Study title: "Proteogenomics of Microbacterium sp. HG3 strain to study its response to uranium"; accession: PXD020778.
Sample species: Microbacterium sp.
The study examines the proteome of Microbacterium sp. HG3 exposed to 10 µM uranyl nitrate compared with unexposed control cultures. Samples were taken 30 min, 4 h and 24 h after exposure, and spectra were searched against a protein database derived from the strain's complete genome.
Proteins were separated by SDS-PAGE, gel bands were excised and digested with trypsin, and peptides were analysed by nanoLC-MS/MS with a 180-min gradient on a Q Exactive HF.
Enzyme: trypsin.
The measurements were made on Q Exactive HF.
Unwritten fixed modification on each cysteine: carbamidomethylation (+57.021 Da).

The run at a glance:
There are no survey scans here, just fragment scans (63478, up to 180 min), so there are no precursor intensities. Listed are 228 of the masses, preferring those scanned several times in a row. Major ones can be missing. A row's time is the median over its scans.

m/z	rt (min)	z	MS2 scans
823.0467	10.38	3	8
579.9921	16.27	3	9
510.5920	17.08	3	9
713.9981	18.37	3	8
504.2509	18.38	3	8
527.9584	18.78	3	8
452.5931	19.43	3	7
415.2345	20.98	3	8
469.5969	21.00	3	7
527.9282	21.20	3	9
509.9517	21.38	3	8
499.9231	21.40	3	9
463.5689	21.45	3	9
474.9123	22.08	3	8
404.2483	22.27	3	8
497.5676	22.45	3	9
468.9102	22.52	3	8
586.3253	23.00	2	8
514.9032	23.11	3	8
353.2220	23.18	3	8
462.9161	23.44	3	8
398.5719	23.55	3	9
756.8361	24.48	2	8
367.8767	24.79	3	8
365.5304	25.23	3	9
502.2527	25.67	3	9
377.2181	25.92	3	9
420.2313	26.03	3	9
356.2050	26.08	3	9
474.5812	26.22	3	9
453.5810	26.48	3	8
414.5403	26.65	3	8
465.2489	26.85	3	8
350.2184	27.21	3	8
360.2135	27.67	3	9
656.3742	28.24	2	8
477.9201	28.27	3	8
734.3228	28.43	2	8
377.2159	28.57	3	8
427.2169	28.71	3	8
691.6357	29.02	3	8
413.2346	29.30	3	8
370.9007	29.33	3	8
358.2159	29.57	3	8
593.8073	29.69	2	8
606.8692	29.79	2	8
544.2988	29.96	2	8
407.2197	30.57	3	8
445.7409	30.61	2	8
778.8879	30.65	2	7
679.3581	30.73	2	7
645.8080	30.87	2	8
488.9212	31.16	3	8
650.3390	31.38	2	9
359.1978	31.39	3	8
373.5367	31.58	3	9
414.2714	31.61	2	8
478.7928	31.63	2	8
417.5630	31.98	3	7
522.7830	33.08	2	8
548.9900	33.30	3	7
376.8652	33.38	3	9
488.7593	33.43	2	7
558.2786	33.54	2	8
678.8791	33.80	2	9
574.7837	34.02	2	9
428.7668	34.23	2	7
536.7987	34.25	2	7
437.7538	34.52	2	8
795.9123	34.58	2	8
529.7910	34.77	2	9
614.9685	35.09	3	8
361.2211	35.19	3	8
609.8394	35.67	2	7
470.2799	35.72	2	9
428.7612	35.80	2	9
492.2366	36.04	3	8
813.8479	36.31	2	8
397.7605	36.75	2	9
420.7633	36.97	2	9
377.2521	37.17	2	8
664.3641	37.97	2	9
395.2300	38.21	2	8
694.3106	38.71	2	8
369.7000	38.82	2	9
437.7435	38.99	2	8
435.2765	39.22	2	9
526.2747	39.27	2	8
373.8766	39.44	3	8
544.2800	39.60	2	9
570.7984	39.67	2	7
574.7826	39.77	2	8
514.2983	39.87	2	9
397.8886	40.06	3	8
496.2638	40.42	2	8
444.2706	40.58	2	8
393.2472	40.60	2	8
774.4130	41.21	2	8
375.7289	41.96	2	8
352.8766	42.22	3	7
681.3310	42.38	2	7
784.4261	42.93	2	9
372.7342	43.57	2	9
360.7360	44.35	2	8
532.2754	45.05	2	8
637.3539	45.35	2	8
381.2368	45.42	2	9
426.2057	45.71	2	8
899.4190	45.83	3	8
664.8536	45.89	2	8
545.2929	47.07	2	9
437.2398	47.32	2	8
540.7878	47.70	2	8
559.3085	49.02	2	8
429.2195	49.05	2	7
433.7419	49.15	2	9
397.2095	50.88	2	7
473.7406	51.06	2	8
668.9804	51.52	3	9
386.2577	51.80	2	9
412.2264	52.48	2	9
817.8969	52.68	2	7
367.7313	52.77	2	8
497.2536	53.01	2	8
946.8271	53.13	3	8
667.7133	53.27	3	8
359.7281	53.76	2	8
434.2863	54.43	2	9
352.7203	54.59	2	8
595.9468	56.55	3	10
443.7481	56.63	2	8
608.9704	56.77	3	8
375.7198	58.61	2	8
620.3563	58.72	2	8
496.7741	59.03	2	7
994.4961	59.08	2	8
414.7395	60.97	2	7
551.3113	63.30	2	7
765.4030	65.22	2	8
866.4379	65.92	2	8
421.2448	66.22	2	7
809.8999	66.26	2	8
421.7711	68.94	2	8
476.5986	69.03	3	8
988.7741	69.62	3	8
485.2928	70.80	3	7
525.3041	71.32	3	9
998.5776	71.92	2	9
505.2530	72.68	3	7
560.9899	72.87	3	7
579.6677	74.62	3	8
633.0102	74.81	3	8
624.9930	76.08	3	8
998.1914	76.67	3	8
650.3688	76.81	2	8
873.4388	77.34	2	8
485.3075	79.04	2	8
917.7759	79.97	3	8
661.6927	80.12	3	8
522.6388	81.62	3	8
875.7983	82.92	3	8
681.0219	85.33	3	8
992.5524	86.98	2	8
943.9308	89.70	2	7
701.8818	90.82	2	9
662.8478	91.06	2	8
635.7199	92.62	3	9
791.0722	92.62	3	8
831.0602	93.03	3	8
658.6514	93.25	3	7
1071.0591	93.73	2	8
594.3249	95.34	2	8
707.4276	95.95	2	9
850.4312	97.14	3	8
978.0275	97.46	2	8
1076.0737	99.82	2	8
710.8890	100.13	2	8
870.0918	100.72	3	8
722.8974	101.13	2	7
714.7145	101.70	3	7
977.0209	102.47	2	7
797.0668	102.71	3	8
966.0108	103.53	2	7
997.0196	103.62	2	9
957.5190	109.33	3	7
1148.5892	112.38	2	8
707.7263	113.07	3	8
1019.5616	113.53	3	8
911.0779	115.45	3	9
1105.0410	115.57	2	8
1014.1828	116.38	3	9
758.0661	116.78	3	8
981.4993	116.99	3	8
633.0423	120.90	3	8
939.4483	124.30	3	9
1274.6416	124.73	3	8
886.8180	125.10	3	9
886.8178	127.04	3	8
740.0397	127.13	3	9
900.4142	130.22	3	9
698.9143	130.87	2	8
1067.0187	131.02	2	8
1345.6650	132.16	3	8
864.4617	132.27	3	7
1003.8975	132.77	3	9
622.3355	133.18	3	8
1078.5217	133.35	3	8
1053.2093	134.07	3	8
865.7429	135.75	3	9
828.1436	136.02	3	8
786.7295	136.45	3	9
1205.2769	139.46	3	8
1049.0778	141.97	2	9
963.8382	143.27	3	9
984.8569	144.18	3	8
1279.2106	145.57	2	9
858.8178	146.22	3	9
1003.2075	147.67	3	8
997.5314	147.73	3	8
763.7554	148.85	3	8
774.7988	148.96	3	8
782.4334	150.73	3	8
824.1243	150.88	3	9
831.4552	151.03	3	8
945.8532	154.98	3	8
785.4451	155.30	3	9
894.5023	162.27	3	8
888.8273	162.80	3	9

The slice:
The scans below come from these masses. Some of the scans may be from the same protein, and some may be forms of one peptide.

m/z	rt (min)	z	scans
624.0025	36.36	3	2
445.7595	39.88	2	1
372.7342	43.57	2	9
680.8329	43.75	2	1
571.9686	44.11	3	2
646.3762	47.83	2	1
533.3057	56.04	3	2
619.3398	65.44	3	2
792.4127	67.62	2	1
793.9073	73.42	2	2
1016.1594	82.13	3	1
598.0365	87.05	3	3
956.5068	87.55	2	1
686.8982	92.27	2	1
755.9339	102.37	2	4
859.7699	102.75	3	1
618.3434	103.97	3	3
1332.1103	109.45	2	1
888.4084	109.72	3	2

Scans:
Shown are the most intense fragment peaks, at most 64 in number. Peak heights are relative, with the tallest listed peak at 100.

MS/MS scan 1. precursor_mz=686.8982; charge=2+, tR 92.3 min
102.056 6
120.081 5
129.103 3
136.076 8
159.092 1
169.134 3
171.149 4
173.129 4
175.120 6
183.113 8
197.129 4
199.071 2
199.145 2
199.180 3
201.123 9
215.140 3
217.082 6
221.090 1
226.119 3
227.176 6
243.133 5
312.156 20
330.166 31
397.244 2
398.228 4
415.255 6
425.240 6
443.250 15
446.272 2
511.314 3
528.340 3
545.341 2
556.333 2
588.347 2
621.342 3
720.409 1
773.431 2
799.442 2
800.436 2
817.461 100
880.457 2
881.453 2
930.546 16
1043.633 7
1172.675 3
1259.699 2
Peaks accounted for: 175.12 (y1 +R); 621.34 (y5); 720.41 (y6 +V); 817.46 (y7 +P); 930.55 (y8 +L); 1043.63 (y9 +L); 1172.68 (y10 +E); 1259.70 (y11 +S); 201.12 (b2 +LS); 330.17 (b3 +E); 443.25 (b4 +L); 556.33 (b5 +L); 799.44 (y7-H2O); 800.44 (y7-NH3); 183.11 (b2-H2O); 312.16 (b3-H2O); 425.24 (b4-H2O); 173.13 (a2); 415.26 (a4); 528.34 (a5); 169.13 (int(PV-CO)); 197.13 (int(PV)); 199.07 (int(SE-H2O)); 199.18 (int(LL-CO)); 215.14 (int(TL)); 217.08 (int(SE)); 227.18 (int(LL)); 243.13 (int(EL)); 102.06 (immonium E)
Assignment: LSELLPVMTLTR (confidence 99%)
Protein: AAA family ATPase (PWF71_12555, A0AAJ5VEP0, Microbacterium maritypicum)

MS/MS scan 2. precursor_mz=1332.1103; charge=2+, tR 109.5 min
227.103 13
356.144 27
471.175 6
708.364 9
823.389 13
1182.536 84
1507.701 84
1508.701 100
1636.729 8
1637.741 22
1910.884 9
Peaks accounted for: 708.36 (y6); 823.39 (y7 +D); 1182.54 (y10 +PFD); 1507.70 (y13 +PEV); 1636.73 (y14 +E); 227.10 (int(PE)); 356.14 (int(PEE)); 1508.70 (y13 isotope)
Assignment: IAVDPEESWEPEVPFDDVSAFER (confidence 60%) or none of these (confidence 40%)
Protein: AAA family ATPase (PWF71_12555, A0AAJ5VEP0, Microbacterium maritypicum), if the peptide is right

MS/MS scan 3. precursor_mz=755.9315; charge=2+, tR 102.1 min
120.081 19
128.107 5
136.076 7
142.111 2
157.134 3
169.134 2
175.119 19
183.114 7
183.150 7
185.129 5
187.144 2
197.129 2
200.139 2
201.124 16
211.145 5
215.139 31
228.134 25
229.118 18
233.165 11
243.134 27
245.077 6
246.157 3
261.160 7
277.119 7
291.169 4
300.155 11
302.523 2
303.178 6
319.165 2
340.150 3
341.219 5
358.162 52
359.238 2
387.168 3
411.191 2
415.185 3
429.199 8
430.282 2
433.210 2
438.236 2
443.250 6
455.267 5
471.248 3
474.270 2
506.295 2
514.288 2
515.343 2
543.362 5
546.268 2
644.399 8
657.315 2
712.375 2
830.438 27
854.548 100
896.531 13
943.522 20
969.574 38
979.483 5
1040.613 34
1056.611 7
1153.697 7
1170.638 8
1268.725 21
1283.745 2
Peaks accounted for: 175.12 (y1 +R); 246.16 (y2 +A); 359.24 (y3 +L); 430.28 (y4 +A); 543.36 (y5 +L); 854.55 (y8 +PLT); 969.57 (y9 +D); 1040.61 (y10 +A); 1153.70 (y11 +L); 1268.73 (y12 +D); 243.13 (b2 +LE); 358.16 (b3 +D); 471.25 (b4 +L); 657.32 (b6 +AD); 340.15 (b3-H2O); 215.14 (a2); 443.25 (a4); 157.13 (int(LA-CO)); 183.15 (int(PL-CO)); 185.13 (int(LA)); 201.12 (int(DL-CO)); 211.15 (int(PL)); 229.12 (int(DL)); 245.08 (int(ED)); 300.16 (int(DLA)); 415.19 (int(DLAD)); 429.20 (int(EDLA))
Assignment: LEDLADPLTLALAR (confidence 99%)
Protein: AAA family ATPase (PWF71_12555, A0AAJ5VEP0, Microbacterium maritypicum)
Likely interfering peptide: LNLNLLGEAVLGER/2 at m/z 755.93, with 228.13 (b2); 341.22 (b3); 474.27 (y4); 830.44 (y8); 943.52 (y9); 1056.61 (y10)

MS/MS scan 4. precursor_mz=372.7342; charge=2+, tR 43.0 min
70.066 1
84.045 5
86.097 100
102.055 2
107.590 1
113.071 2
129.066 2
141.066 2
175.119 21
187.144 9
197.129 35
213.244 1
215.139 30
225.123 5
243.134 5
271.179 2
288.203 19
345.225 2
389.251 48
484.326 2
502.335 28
Peaks accounted for: 215.14 (b2 +TL); 271.18 (y3-H2O); 197.13 (b2-H2O); 187.14 (a2); 129.07 (int(AG)); 86.10 (immonium L/I)
Assignment: TLAGLAAK (confidence 60%) or none of these (confidence 40%)
Protein: AAA family ATPase (PWF71_12555, A0AAJ5VEP0, Microbacterium maritypicum), if the peptide is right

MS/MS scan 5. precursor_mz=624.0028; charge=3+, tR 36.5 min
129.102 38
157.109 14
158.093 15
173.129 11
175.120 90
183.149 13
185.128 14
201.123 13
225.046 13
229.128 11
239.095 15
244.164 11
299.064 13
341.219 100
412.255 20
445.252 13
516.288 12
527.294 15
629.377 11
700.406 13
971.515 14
Peaks accounted for: 175.12 (y1 +R); 445.25 (y4 +QAA); 516.29 (y5 +A); 629.38 (y6 +L); 700.41 (y7 +A); 971.52 (y10 +AAE); 527.29 (b5); 157.11 (y1-H2O); 158.09 (y1-NH3); 229.13 (y2-NH3); 185.13 (int(LA))
Assignment: RLAADRSEAAEALAQAAR (confidence 90%)
Protein: AAA family ATPase (PWF71_12555, A0AAJ5VEP0, Microbacterium maritypicum)

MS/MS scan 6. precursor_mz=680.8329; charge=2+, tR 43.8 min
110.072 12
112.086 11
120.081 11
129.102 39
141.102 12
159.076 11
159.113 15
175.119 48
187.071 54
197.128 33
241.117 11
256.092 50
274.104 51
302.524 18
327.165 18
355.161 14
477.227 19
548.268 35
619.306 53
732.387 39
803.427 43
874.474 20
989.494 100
Peaks accounted for: 175.12 (y1 +R); 989.49 (y8); 187.07 (b2 +DA); 274.10 (b3 +S); 256.09 (b3-H2O); 159.08 (a2); 112.09 (immonium R-NH3)
Assignment: DASPM(+15.99)SGPNRRR as its M+1 isotope (confidence 55%) or none of these (confidence 45%)
Protein: a variant or close relative of AAA family ATPase (PWF71_12555, A0AAJ5VEP0, Microbacterium maritypicum), if the peptide is right

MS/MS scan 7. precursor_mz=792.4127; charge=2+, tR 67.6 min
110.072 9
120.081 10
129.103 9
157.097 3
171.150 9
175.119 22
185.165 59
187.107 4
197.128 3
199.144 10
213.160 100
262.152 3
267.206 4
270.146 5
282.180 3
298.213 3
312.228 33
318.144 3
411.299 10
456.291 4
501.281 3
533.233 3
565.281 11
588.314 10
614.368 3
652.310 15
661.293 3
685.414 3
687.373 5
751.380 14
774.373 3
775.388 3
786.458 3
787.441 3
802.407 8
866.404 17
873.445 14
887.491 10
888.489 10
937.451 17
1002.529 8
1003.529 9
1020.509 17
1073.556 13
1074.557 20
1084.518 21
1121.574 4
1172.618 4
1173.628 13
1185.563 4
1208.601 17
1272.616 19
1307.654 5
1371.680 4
Peaks accounted for: 175.12 (y1 +R); 262.15 (y2 +S); 565.28 (y5 +GVM(+15.99)); 652.31 (y6 +S); 751.38 (y7 +V); 866.40 (y8 +D); 937.45 (y9 +A); 1084.52 (y10 +F); 1185.56 (y11 +T); 1371.68 (y13 +VS); 213.16 (b2 +LV); 312.23 (b3 +V); 501.28 (y5-CH4SO); 588.31 (y6-CH4SO); 802.41 (y8-CH4SO); 873.45 (y9-CH4SO); 1020.51 (y10-CH4SO); 1208.60 (y12-CH4SO); 185.17 (a2); 129.10 (int(GV-CO)); 157.10 (int(GV)); 171.15 (int(VV-CO)); 187.11 (int(VS)); 199.14 (int(VV)); 120.08 (immonium F)
Assignment: LVVSTFADVSGVM(+15.99)SR (confidence 99%)
Protein: AAA family ATPase (PWF71_12555, A0AAJ5VEP0, Microbacterium maritypicum)

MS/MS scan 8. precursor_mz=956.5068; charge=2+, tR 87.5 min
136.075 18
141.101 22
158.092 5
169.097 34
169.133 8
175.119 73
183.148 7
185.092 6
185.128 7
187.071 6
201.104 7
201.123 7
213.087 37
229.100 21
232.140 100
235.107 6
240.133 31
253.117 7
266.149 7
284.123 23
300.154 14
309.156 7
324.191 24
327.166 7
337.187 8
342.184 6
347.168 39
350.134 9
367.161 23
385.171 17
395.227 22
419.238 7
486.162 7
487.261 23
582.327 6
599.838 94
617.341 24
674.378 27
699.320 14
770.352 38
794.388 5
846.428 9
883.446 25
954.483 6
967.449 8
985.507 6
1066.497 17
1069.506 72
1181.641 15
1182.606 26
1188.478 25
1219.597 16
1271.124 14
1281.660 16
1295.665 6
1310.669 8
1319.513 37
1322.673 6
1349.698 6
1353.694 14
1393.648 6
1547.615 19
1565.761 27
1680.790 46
Peaks accounted for: 175.12 (y1 +R); 419.24 (y3 +PF); 617.34 (y5 +PT); 599.84 (y10++); 324.19 (b3 +(-17.03)-QIV); 395.23 (b4 +A); 1295.67 (b12); 158.09 (y1-NH3); 985.51 (y8-NH3); 1181.64 (y10-NH3); 1353.69 (y12-NH3)
Assignment: (-17.03)-QIVAFGDPVTQRPTPFR (confidence 90%)
Protein: AAA family ATPase (PWF71_12555, A0AAJ5VEP0, Microbacterium maritypicum)

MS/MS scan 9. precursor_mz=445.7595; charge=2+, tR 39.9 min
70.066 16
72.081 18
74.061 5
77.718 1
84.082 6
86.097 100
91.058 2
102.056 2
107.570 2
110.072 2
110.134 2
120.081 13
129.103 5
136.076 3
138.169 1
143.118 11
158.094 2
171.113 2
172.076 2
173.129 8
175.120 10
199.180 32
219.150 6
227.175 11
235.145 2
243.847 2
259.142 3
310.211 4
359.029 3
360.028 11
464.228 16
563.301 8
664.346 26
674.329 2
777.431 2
Peaks accounted for: 175.12 (y1 +R); 464.23 (y4 +GMT); 563.30 (y5 +V); 664.35 (y6 +T); 777.43 (y7 +L); 227.18 (b2 +LL); 158.09 (y1-NH3); 259.14 (y2-NH3); 310.21 (b3-H2O); 199.18 (a2); 72.08 (immonium V); 74.06 (immonium T); 86.10 (immonium L/I)
Assignment: LLTVGMTR (confidence 99%)
Protein: AAA family ATPase (PWF71_12555, A0AAJ5VEP0, Microbacterium maritypicum)

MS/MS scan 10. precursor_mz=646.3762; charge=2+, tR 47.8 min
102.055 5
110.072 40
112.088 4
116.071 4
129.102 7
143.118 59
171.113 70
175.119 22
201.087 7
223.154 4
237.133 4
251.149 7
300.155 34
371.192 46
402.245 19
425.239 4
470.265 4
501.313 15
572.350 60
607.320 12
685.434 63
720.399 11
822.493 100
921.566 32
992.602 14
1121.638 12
Peaks accounted for: 175.12 (y1 +R); 402.25 (y4 +GVA); 501.31 (y5 +V); 572.35 (y6 +A); 685.43 (y7 +L); 822.49 (y8 +H); 921.57 (y9 +V); 992.60 (y10 +A); 1121.64 (y11 +E); 171.11 (b2 +GI); 300.16 (b3 +E); 371.19 (b4 +A); 470.27 (b5 +V); 607.32 (b6 +H); 720.40 (b7 +L); 143.12 (a2); 201.09 (int(EA)); 223.15 (int(HL-CO)); 237.13 (int(VH)); 251.15 (int(HL)); 102.06 (immonium E); 110.07 (immonium H); 112.09 (immonium R-NH3)
Assignment: GIEAVHLAVGVAR (confidence 99%)
Protein: AAA family ATPase (PWF71_12555, A0AAJ5VEP0, Microbacterium maritypicum)

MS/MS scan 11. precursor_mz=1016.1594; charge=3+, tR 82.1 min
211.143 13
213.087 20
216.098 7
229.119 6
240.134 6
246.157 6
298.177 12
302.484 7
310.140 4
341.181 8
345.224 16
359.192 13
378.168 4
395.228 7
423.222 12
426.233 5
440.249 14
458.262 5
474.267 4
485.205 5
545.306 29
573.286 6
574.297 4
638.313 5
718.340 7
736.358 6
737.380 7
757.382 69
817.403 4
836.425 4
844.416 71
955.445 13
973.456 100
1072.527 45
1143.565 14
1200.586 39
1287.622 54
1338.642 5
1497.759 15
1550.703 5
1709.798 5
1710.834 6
Peaks accounted for: 246.16 (y2 +AR); 345.22 (y3 +V); 474.27 (y4 +E); 545.31 (y5 +A); 757.38 (y7 +PD); 844.42 (y8 +S); 973.46 (y9 +E); 1072.53 (y10 +V); 1143.57 (y11 +A); 1200.59 (y12 +G); 1287.62 (y13 +S); 1497.76 (y15 +PI); 359.19 (b4); 458.26 (b5 +V); 573.29 (b6 +D); 736.36 (b7 +Y); 955.45 (y9-H2O); 240.13 (b3-H2O); 341.18 (b4-H2O); 440.25 (b5-H2O); 718.34 (b7-H2O); 817.40 (b8-H2O); 211.14 (int(PI)); 213.09 (int(PD)); 216.10 (int(GGT)); 229.12 (int(VE)); 298.18 (int(PIS)); 310.14 (int(PDP)); 378.17 (int(VDY)); 423.22 (int(PDPI)); 426.23 (int(PISGA))
Assignment: GSLTVDYVEGGTGTPDPISGAVESPDAEVAR (confidence 99%)
Protein: AAA family ATPase (PWF71_12555, A0AAJ5VEP0, Microbacterium maritypicum)

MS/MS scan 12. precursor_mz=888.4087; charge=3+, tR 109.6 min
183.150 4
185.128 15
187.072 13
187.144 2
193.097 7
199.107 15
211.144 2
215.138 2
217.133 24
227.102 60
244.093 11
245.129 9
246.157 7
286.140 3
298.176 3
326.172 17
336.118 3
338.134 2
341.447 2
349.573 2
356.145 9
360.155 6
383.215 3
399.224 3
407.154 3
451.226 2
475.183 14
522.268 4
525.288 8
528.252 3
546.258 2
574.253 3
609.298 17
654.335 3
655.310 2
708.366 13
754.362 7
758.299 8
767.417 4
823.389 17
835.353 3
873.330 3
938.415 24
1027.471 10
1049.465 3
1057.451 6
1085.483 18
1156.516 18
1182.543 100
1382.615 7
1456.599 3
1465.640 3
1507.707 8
Peaks accounted for: 451.23 (y3 +FER); 522.27 (y4 +A); 609.30 (y5 +S); 708.37 (y6 +V); 823.39 (y7 +D); 938.42 (y8 +D); 1085.48 (y9 +F); 1182.54 (y10 +P); 1507.71 (y13 +PEV); 185.13 (b2 +IA); 399.22 (b4 +VD); 754.36 (b7 +PEE); 1027.47 (b9 +SW); 1156.52 (b10 +E); 1382.62 (b12 +PE); 199.11 (int(PE-CO)); 217.13 (int(PF-CO)); 227.10 (int(PE)); 245.13 (int(PF)); 286.14 (int(AVD)); 326.17 (int(PEV)); 338.13 (int(PEE-H2O)); 356.15 (int(PEE)); 360.16 (int(PFD)); 475.18 (int(PFDD)); 574.25 (int(PFDDV)); 758.30 (int(PEESWE))
Assignment: IAVDPEESWEPEVPFDDVSAFER (confidence 99%)
Protein: AAA family ATPase (PWF71_12555, A0AAJ5VEP0, Microbacterium maritypicum)

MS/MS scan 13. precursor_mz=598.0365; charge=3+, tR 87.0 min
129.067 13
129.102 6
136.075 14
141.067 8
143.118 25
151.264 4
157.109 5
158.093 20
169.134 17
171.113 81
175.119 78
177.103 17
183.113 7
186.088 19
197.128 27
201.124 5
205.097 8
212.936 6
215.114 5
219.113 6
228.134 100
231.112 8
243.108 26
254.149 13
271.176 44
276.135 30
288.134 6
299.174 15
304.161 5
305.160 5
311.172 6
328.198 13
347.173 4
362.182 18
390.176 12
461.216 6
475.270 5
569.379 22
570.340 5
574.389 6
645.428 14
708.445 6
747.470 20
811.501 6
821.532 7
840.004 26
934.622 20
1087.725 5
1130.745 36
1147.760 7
Peaks accounted for: 175.12 (y1 +R); 569.38 (y5); 1147.76 (y10); 574.39 (y10++); 645.43 (y12++ +AA); 747.47 (y14++ +GF); 811.50 (y16++ +GA); 840.00 (y17++ +G); 171.11 (b2 +IG); 228.13 (b3 +G); 299.17 (b4 +A); 157.11 (y1-H2O); 158.09 (y1-NH3); 271.18 (y2-NH3); 708.45 (y6-NH3); 821.53 (y7-NH3); 934.62 (y8-NH3); 1130.75 (y10-NH3); 143.12 (a2); 129.07 (int(GA)); 169.13 (int(PV-CO)); 177.10 (int(GF-CO)); 186.09 (int(GGA)); 197.13 (int(PV)); 205.10 (int(GF)); 219.11 (int(FA)); 243.11 (int(GGAG)); 276.14 (int(AGF)); 347.17 (int(AGFA))
Assignment: IGGAGFAAPVLLRPLAIR (confidence 90%)
Protein: AAA family ATPase (PWF71_12555, A0AAJ5VEP0, Microbacterium maritypicum)

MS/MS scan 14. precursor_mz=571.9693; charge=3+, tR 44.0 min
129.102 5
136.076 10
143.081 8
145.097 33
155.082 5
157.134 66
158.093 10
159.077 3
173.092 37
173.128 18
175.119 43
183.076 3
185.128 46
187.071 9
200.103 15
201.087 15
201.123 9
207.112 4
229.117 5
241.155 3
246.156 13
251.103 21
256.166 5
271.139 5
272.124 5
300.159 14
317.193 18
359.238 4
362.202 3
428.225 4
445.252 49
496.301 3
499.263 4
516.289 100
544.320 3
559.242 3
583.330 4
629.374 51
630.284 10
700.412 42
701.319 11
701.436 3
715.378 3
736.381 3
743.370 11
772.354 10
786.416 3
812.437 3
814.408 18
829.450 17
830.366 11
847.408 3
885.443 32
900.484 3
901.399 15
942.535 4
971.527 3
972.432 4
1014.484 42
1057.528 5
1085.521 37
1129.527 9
Against scan 5, the neutral mass is about 156.10 Da lighter. Shared peaks include scan 5's y1, y4, y5, y6, y7 and y10.
Peaks accounted for: 175.12 (y1 +R); 246.16 (y2 +A); 317.19 (y3 +A); 445.25 (y4 +Q); 516.29 (y5 +A); 629.37 (y6 +L); 700.41 (y7 +A); 829.45 (y8 +E); 900.48 (y9 +A); 971.53 (y10 +A); 185.13 (b2 +LA); 256.17 (b3 +A); 743.37 (b7); 814.41 (b8 +A); 885.44 (b9 +A); 1014.48 (b10 +E); 1085.52 (b11 +A); 158.09 (y1-NH3); 428.23 (y4-NH3); 499.26 (y5-NH3); 157.13 (a2); 715.38 (a7); 786.42 (a8); 1057.53 (a11); 143.08 (int(AA)); 159.08 (int(AD-CO)); 173.09 (int(EA-CO)); 183.08 (int(EA-H2O)); 187.07 (int(AD)); 200.10 (int(AQ)); 201.09 (int(EA)); 271.14 (int(AQA)); 272.12 (int(EAA))
Assignment: LAADRSEAAEALAQAAR (confidence 99%)
Protein: AAA family ATPase (PWF71_12555, A0AAJ5VEP0, Microbacterium maritypicum)

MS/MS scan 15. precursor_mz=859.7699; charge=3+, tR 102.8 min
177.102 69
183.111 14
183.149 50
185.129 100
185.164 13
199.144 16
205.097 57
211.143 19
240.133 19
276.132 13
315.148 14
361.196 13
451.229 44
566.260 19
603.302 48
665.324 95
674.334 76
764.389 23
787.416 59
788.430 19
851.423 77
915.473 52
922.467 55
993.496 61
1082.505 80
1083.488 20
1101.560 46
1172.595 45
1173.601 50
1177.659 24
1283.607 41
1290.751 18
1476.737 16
Peaks accounted for: 361.20 (y2 +WR); 603.30 (y4 +NQ); 674.33 (y5 +A); 787.42 (y6 +L); 915.47 (y7 +Q); 1101.56 (y8 +W); 1172.60 (y9 +A); 665.32 (b6); 1082.51 (b11); 1476.74 (b15); 185.16 (a2); 1173.60 (y9 isotope)
Assignment: LVDEAHAAM(+15.99)AGPLLAWQLANQWR (confidence 90%)
Protein: AAA family ATPase (PWF71_12555, A0AAJ5VEP0, Microbacterium maritypicum)

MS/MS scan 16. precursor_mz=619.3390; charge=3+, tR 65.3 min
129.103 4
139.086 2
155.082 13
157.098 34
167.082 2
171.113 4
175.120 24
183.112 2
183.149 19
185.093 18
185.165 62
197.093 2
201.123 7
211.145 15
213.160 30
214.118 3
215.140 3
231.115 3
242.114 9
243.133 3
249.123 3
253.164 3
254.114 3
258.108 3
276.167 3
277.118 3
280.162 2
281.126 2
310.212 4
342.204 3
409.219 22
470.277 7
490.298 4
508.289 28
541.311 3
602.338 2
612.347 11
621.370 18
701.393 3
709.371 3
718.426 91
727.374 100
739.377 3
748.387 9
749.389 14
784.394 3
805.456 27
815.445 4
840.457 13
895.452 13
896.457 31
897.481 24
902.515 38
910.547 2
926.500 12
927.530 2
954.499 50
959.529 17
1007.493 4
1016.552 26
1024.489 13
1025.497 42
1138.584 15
Peaks accounted for: 175.12 (y1 +R); 409.22 (y3 +SF); 508.29 (y4 +V); 621.37 (y5 +L); 718.43 (y6 +P); 805.46 (y7 +S); 902.52 (y8 +P); 959.53 (y9 +G); 1016.55 (y10 +G); 470.28 (b4); 541.31 (b5 +A); 612.35 (b6 +A); 727.37 (b7 +D); 840.46 (b8 +L); 897.48 (b9 +G); 954.50 (b10 +G); 1138.58 (b12 +PS); 701.39 (y6-NH3); 749.39 (y15-H2O++); 253.16 (b2-NH3); 709.37 (b7-H2O); 926.50 (a10); 155.08 (int(GP)); 157.10 (int(PS-CO)); 167.08 (int(PS-H2O)); 171.11 (int(LG)); 183.15 (int(PL-CO)); 185.09 (int(PS)); 211.15 (int(PL)); 242.11 (int(GPS)); 258.11 (int(AAD)); 310.21 (int(PLV))
Assignment: LRAEAADLGGPSPLVSFR (confidence 99%)
Protein: AAA family ATPase (PWF71_12555, A0AAJ5VEP0, Microbacterium maritypicum)
Likely interfering peptide: VLEFEETLTR/2 at m/z 618.83, with 213.16 (b2); 276.17 (y2); 342.20 (b3); 490.30 (y4); 748.39 (y6); 895.45 (y7); 1024.49 (y8)

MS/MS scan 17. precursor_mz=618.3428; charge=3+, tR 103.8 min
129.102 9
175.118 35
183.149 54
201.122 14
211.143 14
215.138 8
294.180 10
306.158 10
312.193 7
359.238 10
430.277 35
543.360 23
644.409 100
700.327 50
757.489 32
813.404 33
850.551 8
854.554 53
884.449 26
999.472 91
Compared with scan 3, the neutral mass is about 342.16 Da heavier. Shared peaks include that scan's y1, y3, y4, y5 and y8. Moved by the same mass: scan 3's b3 to 700.33 (b6 here), b4 to 813.40 (b7 here), b6 to 999.47 (b9 here).
Peaks accounted for: 175.12 (y1 +R); 359.24 (y3 +LA); 430.28 (y4 +A); 543.36 (y5 +L); 644.41 (y6 +T); 757.49 (y7 +L); 854.55 (y8 +P); 700.33 (b6); 813.40 (b7 +L); 884.45 (b8 +A); 999.47 (b9 +D); 183.15 (int(PL-CO)); 211.14 (int(PL)); 215.14 (int(LT)); 294.18 (int(PLT-H2O)); 312.19 (int(PLT))
Assignment: DARLEDLADPLTLALAR (confidence 99%)
Protein: AAA family ATPase (PWF71_12555, A0AAJ5VEP0, Microbacterium maritypicum)

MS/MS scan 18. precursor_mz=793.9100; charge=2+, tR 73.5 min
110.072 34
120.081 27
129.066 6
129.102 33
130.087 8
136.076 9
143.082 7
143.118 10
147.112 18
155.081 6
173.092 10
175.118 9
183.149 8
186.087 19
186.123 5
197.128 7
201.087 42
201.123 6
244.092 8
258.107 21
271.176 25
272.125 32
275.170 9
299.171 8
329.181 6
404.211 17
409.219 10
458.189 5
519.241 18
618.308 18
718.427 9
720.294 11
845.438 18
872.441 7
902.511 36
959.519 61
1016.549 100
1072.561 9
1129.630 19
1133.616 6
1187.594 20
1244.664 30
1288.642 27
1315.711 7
Relative to scan 16, this peptide measures about 269.19 Da lighter. Recurring here: scan 16's y1, y3, y6, y8, y9 and y10. Moved by the same mass: scan 16's b4 to 201.09 (b2 here), b5 to 272.13 (b3 here), b7 to 458.19 (b5 here).
Peaks accounted for: 175.12 (y1 +R); 409.22 (y3 +SF); 718.43 (y6 +PLV); 902.51 (y8 +PS); 959.52 (y9 +G); 1016.55 (y10 +G); 1129.63 (y11 +L); 1244.66 (y12 +D); 1315.71 (y13 +A); 201.09 (b2 +AE); 272.13 (b3 +A); 458.19 (b5 +AD); 173.09 (a2); 143.08 (int(AA)); 155.08 (int(GP)); 258.11 (int(AAD)); 120.08 (immonium F)
Assignment: AEAADLGGPSPLVSFR (confidence 99%)
Protein: AAA family ATPase (PWF71_12555, A0AAJ5VEP0, Microbacterium maritypicum)
Likely interfering peptide: AGGLTDLNNLVDEGAK/2 at m/z 793.90, with 129.07 (b2); 147.11 (y1); 186.09 (b3); 275.17 (y3); 299.17 (b4); 404.21 (y4); 519.24 (y5); 618.31 (y6); 845.44 (y8); 1072.56 (y10); 1187.59 (y11); 1288.64 (y12)

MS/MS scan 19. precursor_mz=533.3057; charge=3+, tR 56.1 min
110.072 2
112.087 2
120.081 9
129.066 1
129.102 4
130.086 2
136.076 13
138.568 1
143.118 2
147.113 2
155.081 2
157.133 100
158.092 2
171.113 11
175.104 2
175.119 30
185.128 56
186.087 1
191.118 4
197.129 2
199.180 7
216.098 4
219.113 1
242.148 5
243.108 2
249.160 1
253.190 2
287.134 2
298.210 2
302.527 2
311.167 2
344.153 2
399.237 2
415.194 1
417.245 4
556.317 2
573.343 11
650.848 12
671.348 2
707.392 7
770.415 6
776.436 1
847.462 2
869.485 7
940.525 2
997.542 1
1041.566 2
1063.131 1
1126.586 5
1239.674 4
Peaks accounted for: 175.12 (y1 +R); 417.25 (y3 +LE); 573.34 (y4 +R); 650.85 (y12++); 707.39 (y13++ +L); 185.13 (b2 +AL); 298.21 (b3 +L); 158.09 (y1-NH3); 287.13 (y2-NH3); 399.24 (y3-H2O); 556.32 (y4-NH3); 671.35 (y5-NH3); 770.42 (y6-NH3); 869.49 (y7-NH3); 940.53 (y8-NH3); 1041.57 (y9-NH3); 157.13 (a2); 129.07 (int(GA)); 143.12 (int(LG-CO)); 171.11 (int(LG)); 186.09 (int(AN)); 216.10 (int(NT)); 242.15 (int(LGA)); 243.11 (int(GAN)); 344.15 (int(GANT)); 112.09 (immonium R-NH3)
Assignment: ALLGANTAVVDRLER (confidence 90%)
Protein: AAA family ATPase (PWF71_12555, A0AAJ5VEP0, Microbacterium maritypicum)

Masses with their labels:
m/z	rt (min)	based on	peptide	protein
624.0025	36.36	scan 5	RLAADRSEAAEALAQAAR	AAA family ATPase (A0AAJ5VEP0)
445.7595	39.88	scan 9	LLTVGMTR	AAA family ATPase (A0AAJ5VEP0)
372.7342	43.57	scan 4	TLAGLAAK (uncertain)	AAA family ATPase (A0AAJ5VEP0), if the peptide is right
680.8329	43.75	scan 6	DASPM(+15.99)SGPNRRR as its M+1 isotope (uncertain)	a variant or close relative of AAA family ATPase (A0AAJ5VEP0), if the peptide is right
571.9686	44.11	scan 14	LAADRSEAAEALAQAAR	AAA family ATPase (A0AAJ5VEP0)
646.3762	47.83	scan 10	GIEAVHLAVGVAR	AAA family ATPase (A0AAJ5VEP0)
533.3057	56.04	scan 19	ALLGANTAVVDRLER	AAA family ATPase (A0AAJ5VEP0)
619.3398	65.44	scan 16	LRAEAADLGGPSPLVSFR	AAA family ATPase (A0AAJ5VEP0)
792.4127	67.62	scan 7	LVVSTFADVSGVM(+15.99)SR	AAA family ATPase (A0AAJ5VEP0)
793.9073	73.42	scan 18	AEAADLGGPSPLVSFR	AAA family ATPase (A0AAJ5VEP0)
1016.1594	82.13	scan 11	GSLTVDYVEGGTGTPDPISGAVESPDAEVAR	AAA family ATPase (A0AAJ5VEP0)
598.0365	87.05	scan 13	IGGAGFAAPVLLRPLAIR	AAA family ATPase (A0AAJ5VEP0)
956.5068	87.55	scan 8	(-17.03)-QIVAFGDPVTQRPTPFR	AAA family ATPase (A0AAJ5VEP0)
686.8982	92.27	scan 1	LSELLPVMTLTR	AAA family ATPase (A0AAJ5VEP0)
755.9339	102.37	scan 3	LEDLADPLTLALAR	AAA family ATPase (A0AAJ5VEP0)
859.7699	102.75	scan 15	LVDEAHAAM(+15.99)AGPLLAWQLANQWR	AAA family ATPase (A0AAJ5VEP0)
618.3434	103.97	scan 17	DARLEDLADPLTLALAR	AAA family ATPase (A0AAJ5VEP0)
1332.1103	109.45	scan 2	IAVDPEESWEPEVPFDDVSAFER (uncertain)	AAA family ATPase (A0AAJ5VEP0), if the peptide is right
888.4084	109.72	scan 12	IAVDPEESWEPEVPFDDVSAFER	AAA family ATPase (A0AAJ5VEP0)

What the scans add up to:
- Scans 1, 3, 5, 7, 8, 9, 10, 11, 12, 13, 14, 15, 16, 17, 18 and 19: 16 peptides of AAA family ATPase (PWF71_12555, A0AAJ5VEP0, Microbacterium maritypicum). These scans cover residues 26-43, 103-115, 118-135, 207-221, 428-445, 712-726, 730-752, 835-886, 921-951, 1052-1059 and 1100-1116 of its 1222 residues. Scans 2, 4 and 6 may belong here too.